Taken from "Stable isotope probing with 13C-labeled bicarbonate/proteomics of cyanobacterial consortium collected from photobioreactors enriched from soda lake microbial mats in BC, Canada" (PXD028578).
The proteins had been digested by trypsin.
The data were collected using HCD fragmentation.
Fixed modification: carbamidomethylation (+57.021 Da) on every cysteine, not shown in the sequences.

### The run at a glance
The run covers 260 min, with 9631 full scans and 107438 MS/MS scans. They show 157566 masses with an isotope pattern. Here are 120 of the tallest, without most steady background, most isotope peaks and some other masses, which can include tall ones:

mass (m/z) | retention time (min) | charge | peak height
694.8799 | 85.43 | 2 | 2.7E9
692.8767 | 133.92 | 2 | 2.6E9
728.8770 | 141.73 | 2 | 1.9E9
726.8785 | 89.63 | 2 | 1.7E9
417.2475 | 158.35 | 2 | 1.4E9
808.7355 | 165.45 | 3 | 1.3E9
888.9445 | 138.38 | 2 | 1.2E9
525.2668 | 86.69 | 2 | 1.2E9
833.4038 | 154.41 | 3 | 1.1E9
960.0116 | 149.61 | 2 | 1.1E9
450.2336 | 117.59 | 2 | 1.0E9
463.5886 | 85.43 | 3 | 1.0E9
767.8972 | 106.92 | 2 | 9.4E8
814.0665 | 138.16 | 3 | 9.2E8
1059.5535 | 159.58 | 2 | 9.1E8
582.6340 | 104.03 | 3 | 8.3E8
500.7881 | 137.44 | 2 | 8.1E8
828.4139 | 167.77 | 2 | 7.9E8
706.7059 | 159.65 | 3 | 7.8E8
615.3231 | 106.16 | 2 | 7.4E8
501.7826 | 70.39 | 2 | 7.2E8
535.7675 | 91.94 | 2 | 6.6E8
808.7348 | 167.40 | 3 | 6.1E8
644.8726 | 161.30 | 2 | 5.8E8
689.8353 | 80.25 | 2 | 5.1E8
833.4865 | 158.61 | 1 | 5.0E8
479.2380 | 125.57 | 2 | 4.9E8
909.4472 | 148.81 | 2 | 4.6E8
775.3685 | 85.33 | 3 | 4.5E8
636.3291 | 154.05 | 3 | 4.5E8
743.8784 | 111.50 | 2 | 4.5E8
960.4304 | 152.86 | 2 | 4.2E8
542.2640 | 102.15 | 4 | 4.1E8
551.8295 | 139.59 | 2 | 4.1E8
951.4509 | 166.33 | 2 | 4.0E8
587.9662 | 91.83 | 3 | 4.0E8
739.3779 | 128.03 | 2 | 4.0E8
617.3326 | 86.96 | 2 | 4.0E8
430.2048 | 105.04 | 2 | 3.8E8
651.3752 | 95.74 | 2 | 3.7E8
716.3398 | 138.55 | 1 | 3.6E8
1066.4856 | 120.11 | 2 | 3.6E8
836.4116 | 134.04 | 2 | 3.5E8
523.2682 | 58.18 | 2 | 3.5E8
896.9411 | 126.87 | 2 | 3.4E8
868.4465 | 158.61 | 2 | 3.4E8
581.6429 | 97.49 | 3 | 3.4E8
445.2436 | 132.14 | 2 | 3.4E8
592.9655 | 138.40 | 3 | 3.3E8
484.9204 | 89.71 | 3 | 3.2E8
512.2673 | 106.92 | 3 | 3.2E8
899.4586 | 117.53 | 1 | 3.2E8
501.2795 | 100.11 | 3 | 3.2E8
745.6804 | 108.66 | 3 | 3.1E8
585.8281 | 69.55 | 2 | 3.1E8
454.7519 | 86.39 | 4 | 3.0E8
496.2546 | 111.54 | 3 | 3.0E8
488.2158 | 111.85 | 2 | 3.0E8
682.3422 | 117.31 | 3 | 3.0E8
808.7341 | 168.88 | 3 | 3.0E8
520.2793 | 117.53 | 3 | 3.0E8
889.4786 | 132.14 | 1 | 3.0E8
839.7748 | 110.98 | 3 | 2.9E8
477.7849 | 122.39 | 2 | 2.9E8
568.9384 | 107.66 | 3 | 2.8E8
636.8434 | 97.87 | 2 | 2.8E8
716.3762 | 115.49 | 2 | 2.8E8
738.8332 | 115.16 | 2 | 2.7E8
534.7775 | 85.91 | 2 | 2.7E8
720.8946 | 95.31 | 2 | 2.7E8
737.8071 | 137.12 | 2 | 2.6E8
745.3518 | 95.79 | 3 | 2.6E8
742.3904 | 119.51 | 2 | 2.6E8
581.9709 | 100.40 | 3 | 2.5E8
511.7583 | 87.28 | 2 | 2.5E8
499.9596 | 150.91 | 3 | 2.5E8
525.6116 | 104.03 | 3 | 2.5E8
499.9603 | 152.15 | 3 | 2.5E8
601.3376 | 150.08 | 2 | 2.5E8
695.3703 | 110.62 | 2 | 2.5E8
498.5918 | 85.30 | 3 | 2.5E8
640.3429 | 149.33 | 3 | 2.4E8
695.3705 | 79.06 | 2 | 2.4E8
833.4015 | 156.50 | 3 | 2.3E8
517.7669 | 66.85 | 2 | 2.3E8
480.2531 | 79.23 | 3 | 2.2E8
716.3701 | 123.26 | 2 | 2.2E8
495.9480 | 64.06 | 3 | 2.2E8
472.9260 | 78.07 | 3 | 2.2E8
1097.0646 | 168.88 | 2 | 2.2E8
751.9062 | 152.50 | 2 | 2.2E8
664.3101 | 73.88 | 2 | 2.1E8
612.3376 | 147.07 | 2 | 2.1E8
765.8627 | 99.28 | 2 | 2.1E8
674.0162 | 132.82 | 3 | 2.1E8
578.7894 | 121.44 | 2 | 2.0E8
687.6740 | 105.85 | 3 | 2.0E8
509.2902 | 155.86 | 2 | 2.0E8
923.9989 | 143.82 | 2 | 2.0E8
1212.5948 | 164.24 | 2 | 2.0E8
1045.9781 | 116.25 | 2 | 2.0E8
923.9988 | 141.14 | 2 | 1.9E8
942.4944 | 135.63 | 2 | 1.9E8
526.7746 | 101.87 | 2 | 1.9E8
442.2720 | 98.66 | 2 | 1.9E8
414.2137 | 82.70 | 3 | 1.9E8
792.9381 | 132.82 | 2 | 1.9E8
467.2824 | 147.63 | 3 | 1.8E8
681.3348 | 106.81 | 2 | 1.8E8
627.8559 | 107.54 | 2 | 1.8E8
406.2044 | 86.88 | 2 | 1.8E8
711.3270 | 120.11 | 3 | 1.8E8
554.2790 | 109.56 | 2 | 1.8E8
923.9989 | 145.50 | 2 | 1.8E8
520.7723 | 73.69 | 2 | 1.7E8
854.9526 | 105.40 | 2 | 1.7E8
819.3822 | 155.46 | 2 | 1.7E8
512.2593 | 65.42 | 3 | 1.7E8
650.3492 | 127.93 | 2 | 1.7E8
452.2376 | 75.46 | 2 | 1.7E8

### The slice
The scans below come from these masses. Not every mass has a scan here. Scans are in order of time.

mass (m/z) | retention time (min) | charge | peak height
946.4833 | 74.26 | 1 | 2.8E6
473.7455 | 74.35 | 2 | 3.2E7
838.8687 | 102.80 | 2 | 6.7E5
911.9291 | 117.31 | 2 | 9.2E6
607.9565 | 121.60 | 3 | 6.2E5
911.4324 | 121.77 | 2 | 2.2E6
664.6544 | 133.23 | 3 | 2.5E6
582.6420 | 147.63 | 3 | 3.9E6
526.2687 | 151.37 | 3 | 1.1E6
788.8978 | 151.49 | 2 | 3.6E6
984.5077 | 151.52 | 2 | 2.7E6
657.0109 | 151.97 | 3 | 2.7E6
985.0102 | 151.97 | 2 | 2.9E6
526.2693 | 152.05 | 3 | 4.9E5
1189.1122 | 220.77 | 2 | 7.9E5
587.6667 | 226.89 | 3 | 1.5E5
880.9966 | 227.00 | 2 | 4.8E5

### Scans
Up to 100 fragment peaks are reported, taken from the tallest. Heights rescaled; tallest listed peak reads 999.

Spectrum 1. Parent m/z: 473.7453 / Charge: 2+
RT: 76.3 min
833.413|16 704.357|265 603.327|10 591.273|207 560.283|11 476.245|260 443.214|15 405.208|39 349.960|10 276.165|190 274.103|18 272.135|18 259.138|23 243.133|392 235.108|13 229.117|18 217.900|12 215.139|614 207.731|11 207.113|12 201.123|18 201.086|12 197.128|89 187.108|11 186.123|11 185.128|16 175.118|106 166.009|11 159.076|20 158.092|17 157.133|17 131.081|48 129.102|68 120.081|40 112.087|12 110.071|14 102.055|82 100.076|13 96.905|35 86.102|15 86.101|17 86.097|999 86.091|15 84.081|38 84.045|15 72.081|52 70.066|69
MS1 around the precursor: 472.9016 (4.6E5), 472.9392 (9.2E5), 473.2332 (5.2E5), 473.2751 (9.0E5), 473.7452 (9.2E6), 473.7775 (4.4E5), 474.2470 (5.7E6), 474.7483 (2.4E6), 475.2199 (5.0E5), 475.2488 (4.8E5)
Fragment matches: 84.045 [Imm-E-H2O], 86.097 [Imm-L/I], 102.055 [Imm-E], 112.087 [Imm-R-NH3], 158.092 [y_1-NH3+], 175.118 [y_1+], 201.086 [int. AE], 201.123 [int. LD-CO], 215.139 [a_2+], 229.117 [int. LD], 243.133 [b_2+], 259.138 [y_2-NH3+], 276.165 [y_2+], 405.208 [y_3+], 476.245 [y_4+], 591.273 [y_5+], 704.357 [y_6+]
Match: LELDAETR, probability 99%

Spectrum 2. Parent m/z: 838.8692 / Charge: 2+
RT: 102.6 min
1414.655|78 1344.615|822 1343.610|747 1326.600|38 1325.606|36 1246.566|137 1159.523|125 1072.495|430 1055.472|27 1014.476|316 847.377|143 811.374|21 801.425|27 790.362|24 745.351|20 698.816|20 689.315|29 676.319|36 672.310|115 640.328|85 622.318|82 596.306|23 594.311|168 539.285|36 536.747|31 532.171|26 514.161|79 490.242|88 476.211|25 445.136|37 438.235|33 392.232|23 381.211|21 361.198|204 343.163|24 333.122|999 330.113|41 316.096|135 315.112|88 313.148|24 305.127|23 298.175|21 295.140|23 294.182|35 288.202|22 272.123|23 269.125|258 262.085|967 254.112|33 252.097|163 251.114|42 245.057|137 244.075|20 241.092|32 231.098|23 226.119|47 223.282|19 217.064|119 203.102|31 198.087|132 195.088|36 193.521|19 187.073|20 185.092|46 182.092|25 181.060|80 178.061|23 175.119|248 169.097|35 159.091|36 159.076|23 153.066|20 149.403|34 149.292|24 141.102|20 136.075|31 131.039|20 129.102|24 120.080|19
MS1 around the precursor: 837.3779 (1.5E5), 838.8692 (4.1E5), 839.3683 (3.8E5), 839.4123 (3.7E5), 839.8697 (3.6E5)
Fragment matches: 141.102 [int. AP-CO], 159.076 [int. EG-CO], 159.091 [Imm-W], 169.097 [int. AP], 175.119 [y_1+], 185.092 [int. PS], 187.073 [int. EG], 198.087 [b_2-CH4SO+], 244.075 [b_2-H2O+], 245.057 [b_2-NH3+], 254.112 [int. PSS-H2O], 262.085 [b_2+], 269.125 [b_3-CH4SO+], 272.123 [int. PSS], 305.127 [a_3+], 315.112 [b_3-H2O+], 316.096 [b_3-NH3+], 333.122 [b_3+], 343.163 [int. APSS], 361.198 [y_2+], 490.242 [y_3+], 676.319 [y_4+], 790.362 [y_5+], 847.377 [y_6+], 1055.472 [y_8-H2O+]
Match: M[Oxidation]NAPSSPEGNWEWR, probability 90%

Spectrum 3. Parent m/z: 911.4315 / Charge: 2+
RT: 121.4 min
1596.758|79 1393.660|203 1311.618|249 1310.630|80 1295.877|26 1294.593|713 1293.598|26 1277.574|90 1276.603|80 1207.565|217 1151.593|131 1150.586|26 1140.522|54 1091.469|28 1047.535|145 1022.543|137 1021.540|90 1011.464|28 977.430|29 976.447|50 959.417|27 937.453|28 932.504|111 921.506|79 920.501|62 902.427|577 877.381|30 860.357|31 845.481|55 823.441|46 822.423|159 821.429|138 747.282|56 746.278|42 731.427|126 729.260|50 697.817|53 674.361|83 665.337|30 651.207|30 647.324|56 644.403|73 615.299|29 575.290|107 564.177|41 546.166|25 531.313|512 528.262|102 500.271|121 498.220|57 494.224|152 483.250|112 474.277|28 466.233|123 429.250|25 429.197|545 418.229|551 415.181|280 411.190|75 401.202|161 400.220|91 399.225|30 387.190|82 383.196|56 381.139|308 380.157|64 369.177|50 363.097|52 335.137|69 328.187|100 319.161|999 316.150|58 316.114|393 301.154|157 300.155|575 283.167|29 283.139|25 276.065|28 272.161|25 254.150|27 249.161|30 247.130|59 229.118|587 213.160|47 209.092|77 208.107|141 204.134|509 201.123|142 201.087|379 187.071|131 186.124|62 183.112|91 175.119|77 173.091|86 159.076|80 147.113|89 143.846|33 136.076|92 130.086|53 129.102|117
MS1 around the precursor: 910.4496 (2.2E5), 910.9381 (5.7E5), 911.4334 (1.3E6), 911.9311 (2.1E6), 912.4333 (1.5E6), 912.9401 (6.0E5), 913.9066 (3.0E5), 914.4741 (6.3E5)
Fragment matches: 175.119 [y_1+], 208.107 [b_2-H2O+], 209.092 [b_2-NH3+], 283.139 [b_3+], 494.224 [b_5-NH3+], 575.290 [y_5+], 674.361 [y_6+], 821.429 [y_7+], 902.427 [parent-NH3++], 920.501 [y_8+], 921.506 [y_8+ iso1], 1021.540 [y_9+], 1022.543 [y_9+ iso1], 1150.586 [y_10+], 1151.593 [y_10+ iso1], 1293.598 [y_11-NH3+], 1294.593 [y_11-NH3+ iso1], 1310.630 [y_11+]
Match: QPGEVCETVFVNNTAR isolated at M+1, probability 80%

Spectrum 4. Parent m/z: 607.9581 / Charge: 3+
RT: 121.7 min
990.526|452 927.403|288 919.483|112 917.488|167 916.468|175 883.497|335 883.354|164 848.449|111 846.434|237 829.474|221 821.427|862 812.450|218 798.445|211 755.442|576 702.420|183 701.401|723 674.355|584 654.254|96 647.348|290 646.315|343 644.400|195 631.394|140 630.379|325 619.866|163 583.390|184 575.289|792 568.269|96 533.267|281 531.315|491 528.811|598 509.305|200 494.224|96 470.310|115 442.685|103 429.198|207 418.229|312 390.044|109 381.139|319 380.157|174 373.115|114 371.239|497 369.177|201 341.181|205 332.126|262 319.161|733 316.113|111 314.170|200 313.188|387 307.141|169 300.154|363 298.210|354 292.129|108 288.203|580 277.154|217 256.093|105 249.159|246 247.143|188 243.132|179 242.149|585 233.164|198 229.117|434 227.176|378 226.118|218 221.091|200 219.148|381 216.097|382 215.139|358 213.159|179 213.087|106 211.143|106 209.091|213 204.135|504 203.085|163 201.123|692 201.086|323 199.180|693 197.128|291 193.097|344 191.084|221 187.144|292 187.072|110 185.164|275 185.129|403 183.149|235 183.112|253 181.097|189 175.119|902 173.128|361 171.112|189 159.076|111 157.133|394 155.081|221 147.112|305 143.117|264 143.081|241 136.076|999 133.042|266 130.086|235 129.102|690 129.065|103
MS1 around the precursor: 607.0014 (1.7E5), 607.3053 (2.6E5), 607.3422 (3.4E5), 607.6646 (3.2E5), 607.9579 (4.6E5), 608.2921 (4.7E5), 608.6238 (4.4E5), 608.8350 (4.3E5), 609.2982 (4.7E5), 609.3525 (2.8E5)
Fragment matches: 133.042 [Imm-C(cam)], 175.119 [y_1+], 209.091 [b_2-NH3+], 226.118 [b_2+], 494.224 [b_5-NH3+], 575.289 [y_5+], 654.254 [b_6-NH3+], 674.355 [y_6+], 821.427 [y_7+], 883.354 [b_8-H2O+]
Match: QPGEVCETVFVNNTAR isolated at M+1, probability 90%

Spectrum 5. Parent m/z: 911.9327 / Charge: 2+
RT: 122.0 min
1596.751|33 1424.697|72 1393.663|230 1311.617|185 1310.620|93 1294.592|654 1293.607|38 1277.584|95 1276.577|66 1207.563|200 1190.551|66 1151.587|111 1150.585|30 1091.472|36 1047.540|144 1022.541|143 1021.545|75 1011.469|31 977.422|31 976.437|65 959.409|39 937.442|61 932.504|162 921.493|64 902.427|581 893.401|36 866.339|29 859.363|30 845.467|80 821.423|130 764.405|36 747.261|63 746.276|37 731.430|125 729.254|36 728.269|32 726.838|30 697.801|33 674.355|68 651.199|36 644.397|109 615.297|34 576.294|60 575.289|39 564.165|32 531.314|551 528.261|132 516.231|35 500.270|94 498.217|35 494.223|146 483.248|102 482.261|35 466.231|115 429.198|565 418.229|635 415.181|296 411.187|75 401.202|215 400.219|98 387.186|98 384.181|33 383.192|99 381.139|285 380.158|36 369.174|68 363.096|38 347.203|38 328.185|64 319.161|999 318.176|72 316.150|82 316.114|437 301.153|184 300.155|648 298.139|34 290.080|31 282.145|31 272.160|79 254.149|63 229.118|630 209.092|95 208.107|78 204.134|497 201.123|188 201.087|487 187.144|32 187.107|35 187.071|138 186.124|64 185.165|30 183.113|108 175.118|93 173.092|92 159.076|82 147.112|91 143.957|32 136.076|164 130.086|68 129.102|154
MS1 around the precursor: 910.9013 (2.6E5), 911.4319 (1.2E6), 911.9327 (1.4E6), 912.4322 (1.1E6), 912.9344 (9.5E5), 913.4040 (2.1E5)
Fragment matches: 175.118 [y_1+], 208.107 [b_2-H2O+], 209.092 [b_2-NH3+], 347.203 [y_3+], 494.223 [b_5-NH3+], 575.289 [y_5+], 576.294 [y_5+ iso1], 674.355 [y_6+], 821.423 [y_7+], 902.427 [parent-NH3++], 1021.545 [y_9+], 1022.541 [y_9+ iso1], 1150.585 [y_10+], 1151.587 [y_10+ iso1], 1293.607 [y_11-NH3+], 1310.620 [y_11+], 1311.617 [y_11+ iso1]
Match: QPGEVCETVFVNNTAR isolated at M+2, probability 50%

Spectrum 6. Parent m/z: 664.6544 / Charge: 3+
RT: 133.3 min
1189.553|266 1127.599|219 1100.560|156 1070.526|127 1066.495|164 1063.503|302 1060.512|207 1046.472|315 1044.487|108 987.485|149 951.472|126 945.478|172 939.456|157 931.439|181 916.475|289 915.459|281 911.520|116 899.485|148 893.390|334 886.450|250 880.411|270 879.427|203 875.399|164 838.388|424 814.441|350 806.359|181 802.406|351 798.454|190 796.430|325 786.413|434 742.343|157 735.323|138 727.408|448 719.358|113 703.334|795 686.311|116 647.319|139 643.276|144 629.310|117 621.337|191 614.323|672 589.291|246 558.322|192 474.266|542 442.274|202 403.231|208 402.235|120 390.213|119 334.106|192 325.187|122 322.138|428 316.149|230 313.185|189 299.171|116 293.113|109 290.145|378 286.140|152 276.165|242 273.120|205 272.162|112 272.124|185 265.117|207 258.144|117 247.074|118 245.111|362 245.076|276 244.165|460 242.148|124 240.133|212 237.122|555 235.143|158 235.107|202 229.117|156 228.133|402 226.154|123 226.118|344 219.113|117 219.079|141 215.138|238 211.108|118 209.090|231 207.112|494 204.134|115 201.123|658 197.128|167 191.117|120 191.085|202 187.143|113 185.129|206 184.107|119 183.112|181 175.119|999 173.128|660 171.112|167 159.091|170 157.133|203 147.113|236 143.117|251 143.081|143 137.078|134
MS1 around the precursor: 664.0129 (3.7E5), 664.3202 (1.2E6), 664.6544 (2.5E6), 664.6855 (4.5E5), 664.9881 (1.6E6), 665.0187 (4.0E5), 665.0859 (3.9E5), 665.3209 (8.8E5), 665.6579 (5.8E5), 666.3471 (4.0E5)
Fragment matches: 175.119 [y_1+], 184.107 [b_3-NH3++], 273.120 [y_2-NH3+], 286.140 [y_5-H2O++], 290.145 [y_2+], 334.106 [int. SMD], 403.231 [y_3+], 474.266 [y_4+], 589.291 [y_5+], 614.323 [b_5+], 686.311 [y_6-NH3+], 703.334 [y_6+], 727.408 [b_6+], 796.430 [b_7-H2O+], 802.406 [y_7+], 814.441 [b_7+], 931.439 [y_8+], 945.478 [b_8+], 1046.472 [y_9+], 1060.512 [b_9+], 1189.553 [b_10+]
Match: RNLTEISMDEVNDAIDR isolated at M+1, probability 99%

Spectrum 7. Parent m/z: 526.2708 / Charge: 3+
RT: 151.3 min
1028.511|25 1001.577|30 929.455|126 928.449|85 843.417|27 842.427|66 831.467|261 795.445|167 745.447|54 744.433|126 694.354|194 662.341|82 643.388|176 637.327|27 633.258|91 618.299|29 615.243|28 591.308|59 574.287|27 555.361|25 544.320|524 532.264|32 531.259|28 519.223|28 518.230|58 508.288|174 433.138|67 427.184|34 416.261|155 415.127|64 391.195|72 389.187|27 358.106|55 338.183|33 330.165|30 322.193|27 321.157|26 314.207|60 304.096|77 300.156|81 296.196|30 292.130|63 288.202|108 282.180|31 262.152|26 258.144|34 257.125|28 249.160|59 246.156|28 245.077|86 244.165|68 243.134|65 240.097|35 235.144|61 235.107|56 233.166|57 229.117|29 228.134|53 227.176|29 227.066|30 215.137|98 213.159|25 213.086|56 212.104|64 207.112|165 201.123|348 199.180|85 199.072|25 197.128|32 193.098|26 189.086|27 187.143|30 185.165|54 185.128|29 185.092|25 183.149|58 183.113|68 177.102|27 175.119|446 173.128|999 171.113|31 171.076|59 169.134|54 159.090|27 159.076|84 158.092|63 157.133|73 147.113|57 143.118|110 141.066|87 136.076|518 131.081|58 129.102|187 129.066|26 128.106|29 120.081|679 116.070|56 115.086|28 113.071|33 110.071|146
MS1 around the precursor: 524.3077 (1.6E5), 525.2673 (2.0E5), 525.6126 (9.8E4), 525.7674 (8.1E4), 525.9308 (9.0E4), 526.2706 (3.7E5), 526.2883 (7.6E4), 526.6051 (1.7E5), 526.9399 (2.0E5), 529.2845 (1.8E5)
Fragment matches: 158.092 [y_1-NH3+], 173.128 [a_2+], 175.119 [y_1+], 183.113 [b_2-H2O+], 201.123 [b_2+], 258.144 [int. GIS], 288.202 [y_2+], 304.096 [int. DMG], 330.165 [b_3+], 389.187 [int. MGIS], 416.261 [y_3+], 427.184 [b_4-H2O+], 433.138 [int. EDMG], 544.320 [y_4+], 615.243 [b_6-H2O+], 633.258 [b_6+], 643.388 [y_5+], 744.433 [y_6+], 831.467 [y_7+], 1001.577 [y_9+]
Match: SLEDMGISTVQQLR, probability 99%

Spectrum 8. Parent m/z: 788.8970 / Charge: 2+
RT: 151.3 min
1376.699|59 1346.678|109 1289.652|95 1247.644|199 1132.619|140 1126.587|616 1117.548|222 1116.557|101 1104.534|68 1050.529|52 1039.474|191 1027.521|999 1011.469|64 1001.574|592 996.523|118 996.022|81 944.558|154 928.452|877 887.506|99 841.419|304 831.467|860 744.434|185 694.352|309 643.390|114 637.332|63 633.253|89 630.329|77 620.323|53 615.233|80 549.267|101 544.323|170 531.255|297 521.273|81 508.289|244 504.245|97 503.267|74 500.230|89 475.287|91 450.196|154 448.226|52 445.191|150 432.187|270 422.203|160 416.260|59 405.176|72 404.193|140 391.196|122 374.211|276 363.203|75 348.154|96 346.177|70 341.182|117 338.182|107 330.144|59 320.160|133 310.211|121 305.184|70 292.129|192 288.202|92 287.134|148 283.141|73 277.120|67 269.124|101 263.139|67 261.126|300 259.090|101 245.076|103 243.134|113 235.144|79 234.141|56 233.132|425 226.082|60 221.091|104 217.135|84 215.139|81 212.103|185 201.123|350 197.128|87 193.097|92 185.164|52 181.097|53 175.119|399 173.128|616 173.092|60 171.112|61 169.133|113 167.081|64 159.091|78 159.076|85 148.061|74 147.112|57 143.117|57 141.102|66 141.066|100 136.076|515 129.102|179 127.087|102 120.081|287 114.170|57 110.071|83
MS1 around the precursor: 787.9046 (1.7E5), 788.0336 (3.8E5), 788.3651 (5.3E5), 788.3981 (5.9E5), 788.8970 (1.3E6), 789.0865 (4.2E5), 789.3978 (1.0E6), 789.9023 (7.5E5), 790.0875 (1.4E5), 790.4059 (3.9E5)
Same neutral mass as scan 7, at another charge and at about the same time. Shared peaks include that scan's y_1+, y_2+, y_3+, y_4+, y_5+, y_6+, y_7+ and y_9+.
Fragment matches: 173.128 [a_2+], 175.119 [y_1+], 201.123 [b_2+], 288.202 [y_2+], 416.260 [y_3+], 445.191 [b_4+], 544.323 [y_4+], 633.253 [b_6+], 643.390 [y_5+], 744.434 [y_6+], 831.467 [y_7+], 944.558 [y_8+], 1001.574 [y_9+], 1132.619 [y_10+], 1247.644 [y_11+], 1376.699 [y_12+]
Match: SLEDMGISTVQQLR, probability 90%

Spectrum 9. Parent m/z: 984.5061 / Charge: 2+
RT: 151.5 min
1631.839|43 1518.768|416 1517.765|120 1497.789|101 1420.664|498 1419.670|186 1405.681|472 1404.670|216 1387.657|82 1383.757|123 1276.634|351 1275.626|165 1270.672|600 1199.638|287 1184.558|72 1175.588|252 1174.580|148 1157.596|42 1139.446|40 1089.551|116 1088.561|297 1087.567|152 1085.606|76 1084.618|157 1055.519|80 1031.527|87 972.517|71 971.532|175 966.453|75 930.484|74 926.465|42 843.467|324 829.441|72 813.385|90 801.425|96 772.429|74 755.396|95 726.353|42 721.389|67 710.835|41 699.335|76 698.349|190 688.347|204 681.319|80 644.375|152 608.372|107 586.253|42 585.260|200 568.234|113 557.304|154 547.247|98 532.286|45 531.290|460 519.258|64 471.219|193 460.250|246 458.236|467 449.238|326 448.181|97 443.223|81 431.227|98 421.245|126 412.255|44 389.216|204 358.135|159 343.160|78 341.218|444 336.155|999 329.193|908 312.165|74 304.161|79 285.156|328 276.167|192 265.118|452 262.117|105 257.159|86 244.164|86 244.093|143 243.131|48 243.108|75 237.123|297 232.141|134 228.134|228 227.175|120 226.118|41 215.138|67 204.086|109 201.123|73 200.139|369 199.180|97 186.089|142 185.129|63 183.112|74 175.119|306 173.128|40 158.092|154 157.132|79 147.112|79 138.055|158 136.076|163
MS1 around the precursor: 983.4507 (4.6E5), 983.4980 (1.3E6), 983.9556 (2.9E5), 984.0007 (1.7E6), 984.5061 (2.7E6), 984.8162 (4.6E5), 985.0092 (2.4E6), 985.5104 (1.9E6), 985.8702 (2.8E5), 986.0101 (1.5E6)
Fragment matches: 136.076 [Imm-Y], 158.092 [y_1-NH3+], 175.119 [y_1+], 232.141 [y_2+], 237.123 [a_2+], 265.118 [b_2+], 312.165 [y_3-NH3+], 329.193 [y_3+], 336.155 [b_3+], 421.245 [a_4+], 431.227 [b_4-H2O+], 449.238 [b_4+], 458.236 [y_4+], 557.304 [y_5+], 688.347 [y_6+], 801.425 [y_7+], 1087.567 [y_10+], 1088.561 [y_10+ iso1], 1174.580 [y_11+], 1175.588 [y_11+ iso1], 1275.626 [y_12+], 1276.634 [y_12+ iso1], 1387.657 [y_13-NH3+], 1404.670 [y_13+], 1405.681 [y_13+ iso1], 1517.765 [y_14+], 1518.768 [y_14+ iso1]
Match: TYAIIETSGTQIMVEPGR isolated at M+2, probability 98%

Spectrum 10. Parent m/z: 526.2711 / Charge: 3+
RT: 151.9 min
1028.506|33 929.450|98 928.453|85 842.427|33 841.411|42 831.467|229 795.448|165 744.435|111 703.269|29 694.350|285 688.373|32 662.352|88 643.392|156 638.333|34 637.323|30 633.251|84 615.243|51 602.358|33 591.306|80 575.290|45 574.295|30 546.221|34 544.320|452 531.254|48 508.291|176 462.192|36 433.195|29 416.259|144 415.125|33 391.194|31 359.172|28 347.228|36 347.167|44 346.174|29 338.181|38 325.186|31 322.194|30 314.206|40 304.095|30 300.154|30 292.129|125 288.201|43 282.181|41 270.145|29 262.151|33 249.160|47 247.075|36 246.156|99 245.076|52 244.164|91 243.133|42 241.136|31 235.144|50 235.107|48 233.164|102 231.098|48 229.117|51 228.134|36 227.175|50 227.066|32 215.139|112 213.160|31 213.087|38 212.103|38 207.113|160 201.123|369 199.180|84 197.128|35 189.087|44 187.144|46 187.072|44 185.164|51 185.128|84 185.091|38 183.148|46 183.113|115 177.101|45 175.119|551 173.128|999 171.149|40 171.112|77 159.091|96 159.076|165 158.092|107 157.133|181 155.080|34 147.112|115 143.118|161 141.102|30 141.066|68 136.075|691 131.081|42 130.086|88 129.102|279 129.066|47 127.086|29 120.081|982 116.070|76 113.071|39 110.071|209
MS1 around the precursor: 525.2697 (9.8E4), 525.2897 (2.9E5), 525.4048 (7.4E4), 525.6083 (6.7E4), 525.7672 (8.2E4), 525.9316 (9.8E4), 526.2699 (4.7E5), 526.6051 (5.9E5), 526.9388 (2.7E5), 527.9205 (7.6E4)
The same precursor as scan 7. Recurring here: that scan's b_6+, y_1+, y_2+, y_3+, y_4+, y_5+, y_6+ and y_7+.
Fragment matches: 158.092 [y_1-NH3+], 173.128 [a_2+], 175.119 [y_1+], 183.113 [b_2-H2O+], 201.123 [b_2+], 288.201 [y_2+], 304.095 [int. DMG], 322.194 [y_5++], 416.259 [y_3+], 544.320 [y_4+], 615.243 [b_6-H2O+], 633.251 [b_6+], 643.392 [y_5+], 744.435 [y_6+], 831.467 [y_7+]
Match: SLEDMGISTVQQLR, probability 99%

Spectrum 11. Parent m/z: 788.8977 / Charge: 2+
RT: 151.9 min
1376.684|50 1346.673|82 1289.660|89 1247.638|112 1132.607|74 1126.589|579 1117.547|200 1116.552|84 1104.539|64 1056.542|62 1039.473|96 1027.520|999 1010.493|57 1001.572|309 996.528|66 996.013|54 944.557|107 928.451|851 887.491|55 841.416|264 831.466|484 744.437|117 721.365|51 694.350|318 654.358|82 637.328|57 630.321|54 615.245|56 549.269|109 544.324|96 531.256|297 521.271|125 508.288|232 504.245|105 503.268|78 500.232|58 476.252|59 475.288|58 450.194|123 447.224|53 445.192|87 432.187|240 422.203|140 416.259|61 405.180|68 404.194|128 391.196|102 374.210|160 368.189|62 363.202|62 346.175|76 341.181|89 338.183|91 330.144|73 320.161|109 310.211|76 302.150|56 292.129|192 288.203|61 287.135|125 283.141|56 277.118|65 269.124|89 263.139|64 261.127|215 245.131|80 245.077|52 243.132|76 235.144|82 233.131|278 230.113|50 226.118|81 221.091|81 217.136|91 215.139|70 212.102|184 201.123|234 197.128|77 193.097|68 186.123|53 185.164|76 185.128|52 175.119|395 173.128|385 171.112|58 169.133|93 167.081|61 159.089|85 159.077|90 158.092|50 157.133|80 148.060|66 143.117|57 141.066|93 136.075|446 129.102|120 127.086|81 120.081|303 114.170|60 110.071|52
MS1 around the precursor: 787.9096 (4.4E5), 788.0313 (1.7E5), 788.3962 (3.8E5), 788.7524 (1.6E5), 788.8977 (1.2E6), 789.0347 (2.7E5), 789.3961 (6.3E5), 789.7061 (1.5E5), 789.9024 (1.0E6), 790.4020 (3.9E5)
The same precursor as scan 8. The peaks in common include that scan's y_4+, y_6+, y_7+, y_8+, y_9+, y_10+, y_11+ and y_12+.
Fragment matches: 158.092 [y_1-NH3+], 173.128 [a_2+], 175.119 [y_1+], 201.123 [b_2+], 288.203 [y_2+], 416.259 [y_3+], 445.192 [b_4+], 544.324 [y_4+], 615.245 [b_6-H2O+], 744.437 [y_6+], 831.466 [y_7+], 944.557 [y_8+], 1001.572 [y_9+], 1132.607 [y_10+], 1247.638 [y_11+], 1376.684 [y_12+]
Match: SLEDMGISTVQQLR, probability 90%

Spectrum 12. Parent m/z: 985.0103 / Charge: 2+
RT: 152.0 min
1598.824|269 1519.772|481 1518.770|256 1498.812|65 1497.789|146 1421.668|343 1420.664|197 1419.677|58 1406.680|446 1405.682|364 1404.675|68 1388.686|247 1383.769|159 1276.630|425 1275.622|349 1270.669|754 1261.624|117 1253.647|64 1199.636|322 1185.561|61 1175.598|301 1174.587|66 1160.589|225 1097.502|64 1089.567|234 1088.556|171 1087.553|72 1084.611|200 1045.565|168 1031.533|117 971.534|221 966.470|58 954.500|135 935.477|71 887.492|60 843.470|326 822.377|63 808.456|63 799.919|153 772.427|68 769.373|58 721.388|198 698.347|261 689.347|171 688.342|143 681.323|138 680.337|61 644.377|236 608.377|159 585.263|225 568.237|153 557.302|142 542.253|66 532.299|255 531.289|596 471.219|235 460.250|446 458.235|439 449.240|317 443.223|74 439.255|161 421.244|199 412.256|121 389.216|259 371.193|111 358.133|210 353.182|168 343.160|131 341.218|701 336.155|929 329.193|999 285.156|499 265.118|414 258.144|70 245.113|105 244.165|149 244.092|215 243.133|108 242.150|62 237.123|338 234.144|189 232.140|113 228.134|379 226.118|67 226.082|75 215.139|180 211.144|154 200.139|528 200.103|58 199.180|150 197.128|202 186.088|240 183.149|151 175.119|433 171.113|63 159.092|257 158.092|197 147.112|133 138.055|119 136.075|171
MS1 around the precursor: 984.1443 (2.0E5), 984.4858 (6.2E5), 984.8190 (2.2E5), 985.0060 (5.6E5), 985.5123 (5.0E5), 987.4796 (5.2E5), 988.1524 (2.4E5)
Fragment matches: 136.075 [Imm-Y], 158.092 [y_1-NH3+], 175.119 [y_1+], 232.140 [y_2+], 237.123 [a_2+], 265.118 [b_2+], 329.193 [y_3+], 336.155 [b_3+], 421.244 [a_4+], 449.240 [b_4+], 458.235 [y_4+], 557.302 [y_5+], 688.342 [y_6+], 689.347 [y_6+ iso1], 1087.553 [y_10+], 1088.556 [y_10+ iso1], 1089.567 [y_10+ iso2], 1174.587 [y_11+], 1175.598 [y_11+ iso1], 1261.624 [b_12-NH3+], 1404.675 [y_13+], 1405.682 [y_13+ iso1], 1406.680 [y_13+ iso2]
Match: TYAIIETSGTQIMVEPGR isolated at M+3, probability 99%

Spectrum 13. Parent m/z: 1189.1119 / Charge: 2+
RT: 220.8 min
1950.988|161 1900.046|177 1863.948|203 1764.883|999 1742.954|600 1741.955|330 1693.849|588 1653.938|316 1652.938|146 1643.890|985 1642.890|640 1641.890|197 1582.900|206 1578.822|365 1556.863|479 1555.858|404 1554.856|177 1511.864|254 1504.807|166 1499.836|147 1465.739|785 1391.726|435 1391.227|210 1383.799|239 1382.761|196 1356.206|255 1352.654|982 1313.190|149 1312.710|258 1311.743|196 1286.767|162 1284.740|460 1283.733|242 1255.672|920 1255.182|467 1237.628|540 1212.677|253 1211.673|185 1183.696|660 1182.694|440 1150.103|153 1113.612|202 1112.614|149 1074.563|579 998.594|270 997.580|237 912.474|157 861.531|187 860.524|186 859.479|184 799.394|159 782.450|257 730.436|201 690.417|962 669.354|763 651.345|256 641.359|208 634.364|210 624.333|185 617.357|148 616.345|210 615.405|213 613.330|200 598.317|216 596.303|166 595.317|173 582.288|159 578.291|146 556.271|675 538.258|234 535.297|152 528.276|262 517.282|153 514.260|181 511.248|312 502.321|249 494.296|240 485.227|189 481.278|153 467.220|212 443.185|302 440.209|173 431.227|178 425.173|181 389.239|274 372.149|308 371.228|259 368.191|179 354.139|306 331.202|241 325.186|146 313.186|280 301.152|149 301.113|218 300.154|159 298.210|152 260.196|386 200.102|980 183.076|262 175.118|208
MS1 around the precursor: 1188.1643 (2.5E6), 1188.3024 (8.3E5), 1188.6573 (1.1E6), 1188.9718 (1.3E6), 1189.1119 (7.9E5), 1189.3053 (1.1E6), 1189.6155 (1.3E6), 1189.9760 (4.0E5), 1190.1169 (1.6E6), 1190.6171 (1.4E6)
Fragment matches: 183.076 [b_2-NH3+], 200.102 [b_2+], 260.196 [y_2+], 300.154 [int. ADL], 301.152 [int. NSV], 313.186 [b_3+], 371.228 [y_3-H2O+], 389.239 [y_3+], 502.321 [y_4+], 514.260 [b_5+], 595.317 [b_6-H2O+], 596.303 [b_6-NH3+], 613.330 [b_6+], 615.405 [y_5+], 730.436 [y_6+], 799.394 [b_8+], 859.479 [y_7+], 912.474 [b_9+], 1074.563 [y_9+], 1237.628 [y_10+], 1352.654 [y_11+], 1465.739 [y_12+], 1578.822 [y_13+], 1693.849 [y_14+], 1764.883 [y_15+], 1863.948 [y_16+], 1950.988 [y_17+]
Match: AQINSVADLLDYSQEDLLEIK, probability 99%

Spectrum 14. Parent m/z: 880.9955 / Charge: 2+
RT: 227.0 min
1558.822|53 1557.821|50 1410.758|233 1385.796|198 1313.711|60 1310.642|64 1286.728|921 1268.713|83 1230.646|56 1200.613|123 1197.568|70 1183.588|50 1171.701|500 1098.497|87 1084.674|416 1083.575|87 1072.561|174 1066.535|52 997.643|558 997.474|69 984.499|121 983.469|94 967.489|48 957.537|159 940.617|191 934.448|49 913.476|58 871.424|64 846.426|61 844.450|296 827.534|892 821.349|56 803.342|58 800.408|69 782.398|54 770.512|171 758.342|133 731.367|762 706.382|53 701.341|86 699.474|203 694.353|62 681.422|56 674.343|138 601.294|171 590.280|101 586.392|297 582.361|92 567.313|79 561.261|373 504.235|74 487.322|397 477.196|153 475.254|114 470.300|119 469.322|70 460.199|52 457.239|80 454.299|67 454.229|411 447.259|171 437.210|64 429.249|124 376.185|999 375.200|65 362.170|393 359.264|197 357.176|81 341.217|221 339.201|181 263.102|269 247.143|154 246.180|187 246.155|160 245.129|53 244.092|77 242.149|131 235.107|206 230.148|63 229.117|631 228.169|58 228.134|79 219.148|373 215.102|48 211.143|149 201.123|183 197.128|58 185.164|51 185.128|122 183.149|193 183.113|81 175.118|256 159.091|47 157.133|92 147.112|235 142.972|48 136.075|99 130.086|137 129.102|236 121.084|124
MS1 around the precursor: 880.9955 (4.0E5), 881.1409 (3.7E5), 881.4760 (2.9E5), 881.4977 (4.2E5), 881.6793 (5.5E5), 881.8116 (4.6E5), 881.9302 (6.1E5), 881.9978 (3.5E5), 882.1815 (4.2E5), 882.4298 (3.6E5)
Fragment matches: 129.102 [y_1-H2O+], 130.086 [y_1-NH3+], 147.112 [y_1+], 201.123 [a_2+], 215.102 [int. VD], 219.148 [int. FV-CO], 228.134 [int. VQ], 228.169 [y_2-H2O+], 229.117 [b_2+], 235.107 [int. DF-CO], 242.149 [int. QL], 246.180 [y_2+], 247.143 [int. FV], 263.102 [int. DF], 341.217 [int. LVQ], 359.264 [y_3+], 362.170 [int. DFV], 376.185 [b_3+], 447.259 [a_4+], 454.299 [int. LVQL], 457.239 [b_4-H2O+], 470.300 [y_4-NH3+], 475.254 [b_4+], 477.196 [int. DFVD], 487.322 [y_4+], 586.392 [y_5+], 590.280 [b_5+], 699.474 [y_6+], 770.512 [y_7+], 827.534 [y_8+], 934.448 [b_9+], 940.617 [y_9+], 997.643 [y_10+], 1084.674 [y_11+], 1171.701 [y_12+], 1268.713 [y_13-H2O+], 1286.728 [y_13+], 1385.796 [y_14+]
Match: IDFVDSSGLGALVQLVK, probability 99%
Looks chimeric with: LALSTNANQAVFPLQDLLGLGEEAR (3+, m/z 880.81): 175.118 [y_1+], 185.128 [b_2+], 246.155 [y_2+], 375.200 [y_3+], 561.261 [y_5+], 674.343 [y_6+], 731.367 [y_7+], 844.450 [y_8+], 913.476 [b_9+], 957.537 [y_9+], 1072.561 [y_10+], 1083.575 [b_11+], 1200.613 [y_11+], 1230.646 [b_12+], 1313.711 [y_12+], 1410.758 [y_13+], 1557.821 [y_14+]

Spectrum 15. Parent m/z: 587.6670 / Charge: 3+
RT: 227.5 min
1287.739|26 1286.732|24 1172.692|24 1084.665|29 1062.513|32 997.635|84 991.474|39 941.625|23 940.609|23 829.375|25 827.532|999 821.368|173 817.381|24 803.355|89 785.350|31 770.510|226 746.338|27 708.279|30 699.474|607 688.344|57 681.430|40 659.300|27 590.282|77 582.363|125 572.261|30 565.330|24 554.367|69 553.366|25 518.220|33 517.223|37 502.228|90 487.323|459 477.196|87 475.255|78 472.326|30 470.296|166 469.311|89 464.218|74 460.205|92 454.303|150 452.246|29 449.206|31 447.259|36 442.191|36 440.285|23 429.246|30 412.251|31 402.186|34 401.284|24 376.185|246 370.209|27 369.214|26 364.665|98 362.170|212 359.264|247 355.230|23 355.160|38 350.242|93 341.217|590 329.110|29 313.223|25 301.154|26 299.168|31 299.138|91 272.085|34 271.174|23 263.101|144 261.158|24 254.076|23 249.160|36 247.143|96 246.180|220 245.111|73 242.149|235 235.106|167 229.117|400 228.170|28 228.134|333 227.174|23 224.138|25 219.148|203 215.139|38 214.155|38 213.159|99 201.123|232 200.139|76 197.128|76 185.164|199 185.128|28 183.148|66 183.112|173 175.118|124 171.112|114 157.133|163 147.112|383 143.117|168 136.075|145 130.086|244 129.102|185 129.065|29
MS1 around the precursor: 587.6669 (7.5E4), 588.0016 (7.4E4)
Same neutral mass as scan 14, in a different charge state. Recurring here: scan 14's y_4+, y_6+, y_7+, y_8+, y_9+, y_10+, y_11+ and y_13+.
Fragment matches: 129.065 [int. GA], 129.102 [y_1-H2O+], 130.086 [y_1-NH3+], 143.117 [int. GL-CO], 147.112 [y_1+], 157.133 [int. AL-CO], 171.112 [int. GL], 185.128 [int. AL], 185.164 [int. LV-CO], 200.139 [int. VQ-CO], 201.123 [a_2+], 213.159 [int. LV], 214.155 [int. QL-CO], 219.148 [int. FV-CO], 228.134 [int. VQ], 228.170 [y_2-H2O+], 229.117 [b_2+], 235.106 [int. DF-CO], 242.149 [int. QL], 246.180 [y_2+], 247.143 [int. FV], 263.101 [int. DF], 299.168 [int. GLGA], 341.217 [int. LVQ], 350.242 [y_6++], 355.230 [int. LGAL], 359.264 [y_3+], 362.170 [int. DFV], 376.185 [b_3+], 412.251 [int. ALVQ], 440.285 [int. VQLV], 447.259 [a_4+], 454.303 [int. LVQL], 469.311 [y_4-H2O+], 470.296 [y_4-NH3+], 475.255 [b_4+], 477.196 [int. DFVD], 487.323 [y_4+], 590.282 [b_5+], 659.300 [b_6-H2O+], 699.474 [y_6+], 746.338 [b_7-H2O+], 770.510 [y_7+], 803.355 [b_8-H2O+], 821.368 [b_8+], 827.532 [y_8+], 940.609 [y_9+], 991.474 [b_10+], 997.635 [y_10+], 1062.513 [b_11+], 1084.665 [y_11+], 1286.732 [y_13+], 1287.739 [y_13+ iso1]
Match: IDFVDSSGLGALVQLVK, probability 99%

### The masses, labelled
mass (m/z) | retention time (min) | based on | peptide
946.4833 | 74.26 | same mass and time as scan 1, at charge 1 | LELDAETR
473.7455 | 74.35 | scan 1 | LELDAETR
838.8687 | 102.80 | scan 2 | M[Oxidation]NAPSSPEGNWEWR
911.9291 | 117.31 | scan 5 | QPGEVCETVFVNNTAR isolated at M+2 (uncertain)
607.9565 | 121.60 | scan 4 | QPGEVCETVFVNNTAR isolated at M+1
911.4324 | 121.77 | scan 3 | QPGEVCETVFVNNTAR isolated at M+1 (uncertain)
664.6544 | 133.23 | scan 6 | RNLTEISMDEVNDAIDR isolated at M+1
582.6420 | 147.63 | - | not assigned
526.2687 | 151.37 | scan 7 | SLEDMGISTVQQLR
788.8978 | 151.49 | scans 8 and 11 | SLEDMGISTVQQLR
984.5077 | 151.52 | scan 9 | TYAIIETSGTQIMVEPGR isolated at M+2
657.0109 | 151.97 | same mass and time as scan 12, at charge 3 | TYAIIETSGTQIMVEPGR isolated at M+3
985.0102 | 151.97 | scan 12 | TYAIIETSGTQIMVEPGR isolated at M+3
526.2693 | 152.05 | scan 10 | SLEDMGISTVQQLR
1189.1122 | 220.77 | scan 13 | AQINSVADLLDYSQEDLLEIK
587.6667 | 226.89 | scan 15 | IDFVDSSGLGALVQLVK
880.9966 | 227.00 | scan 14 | IDFVDSSGLGALVQLVK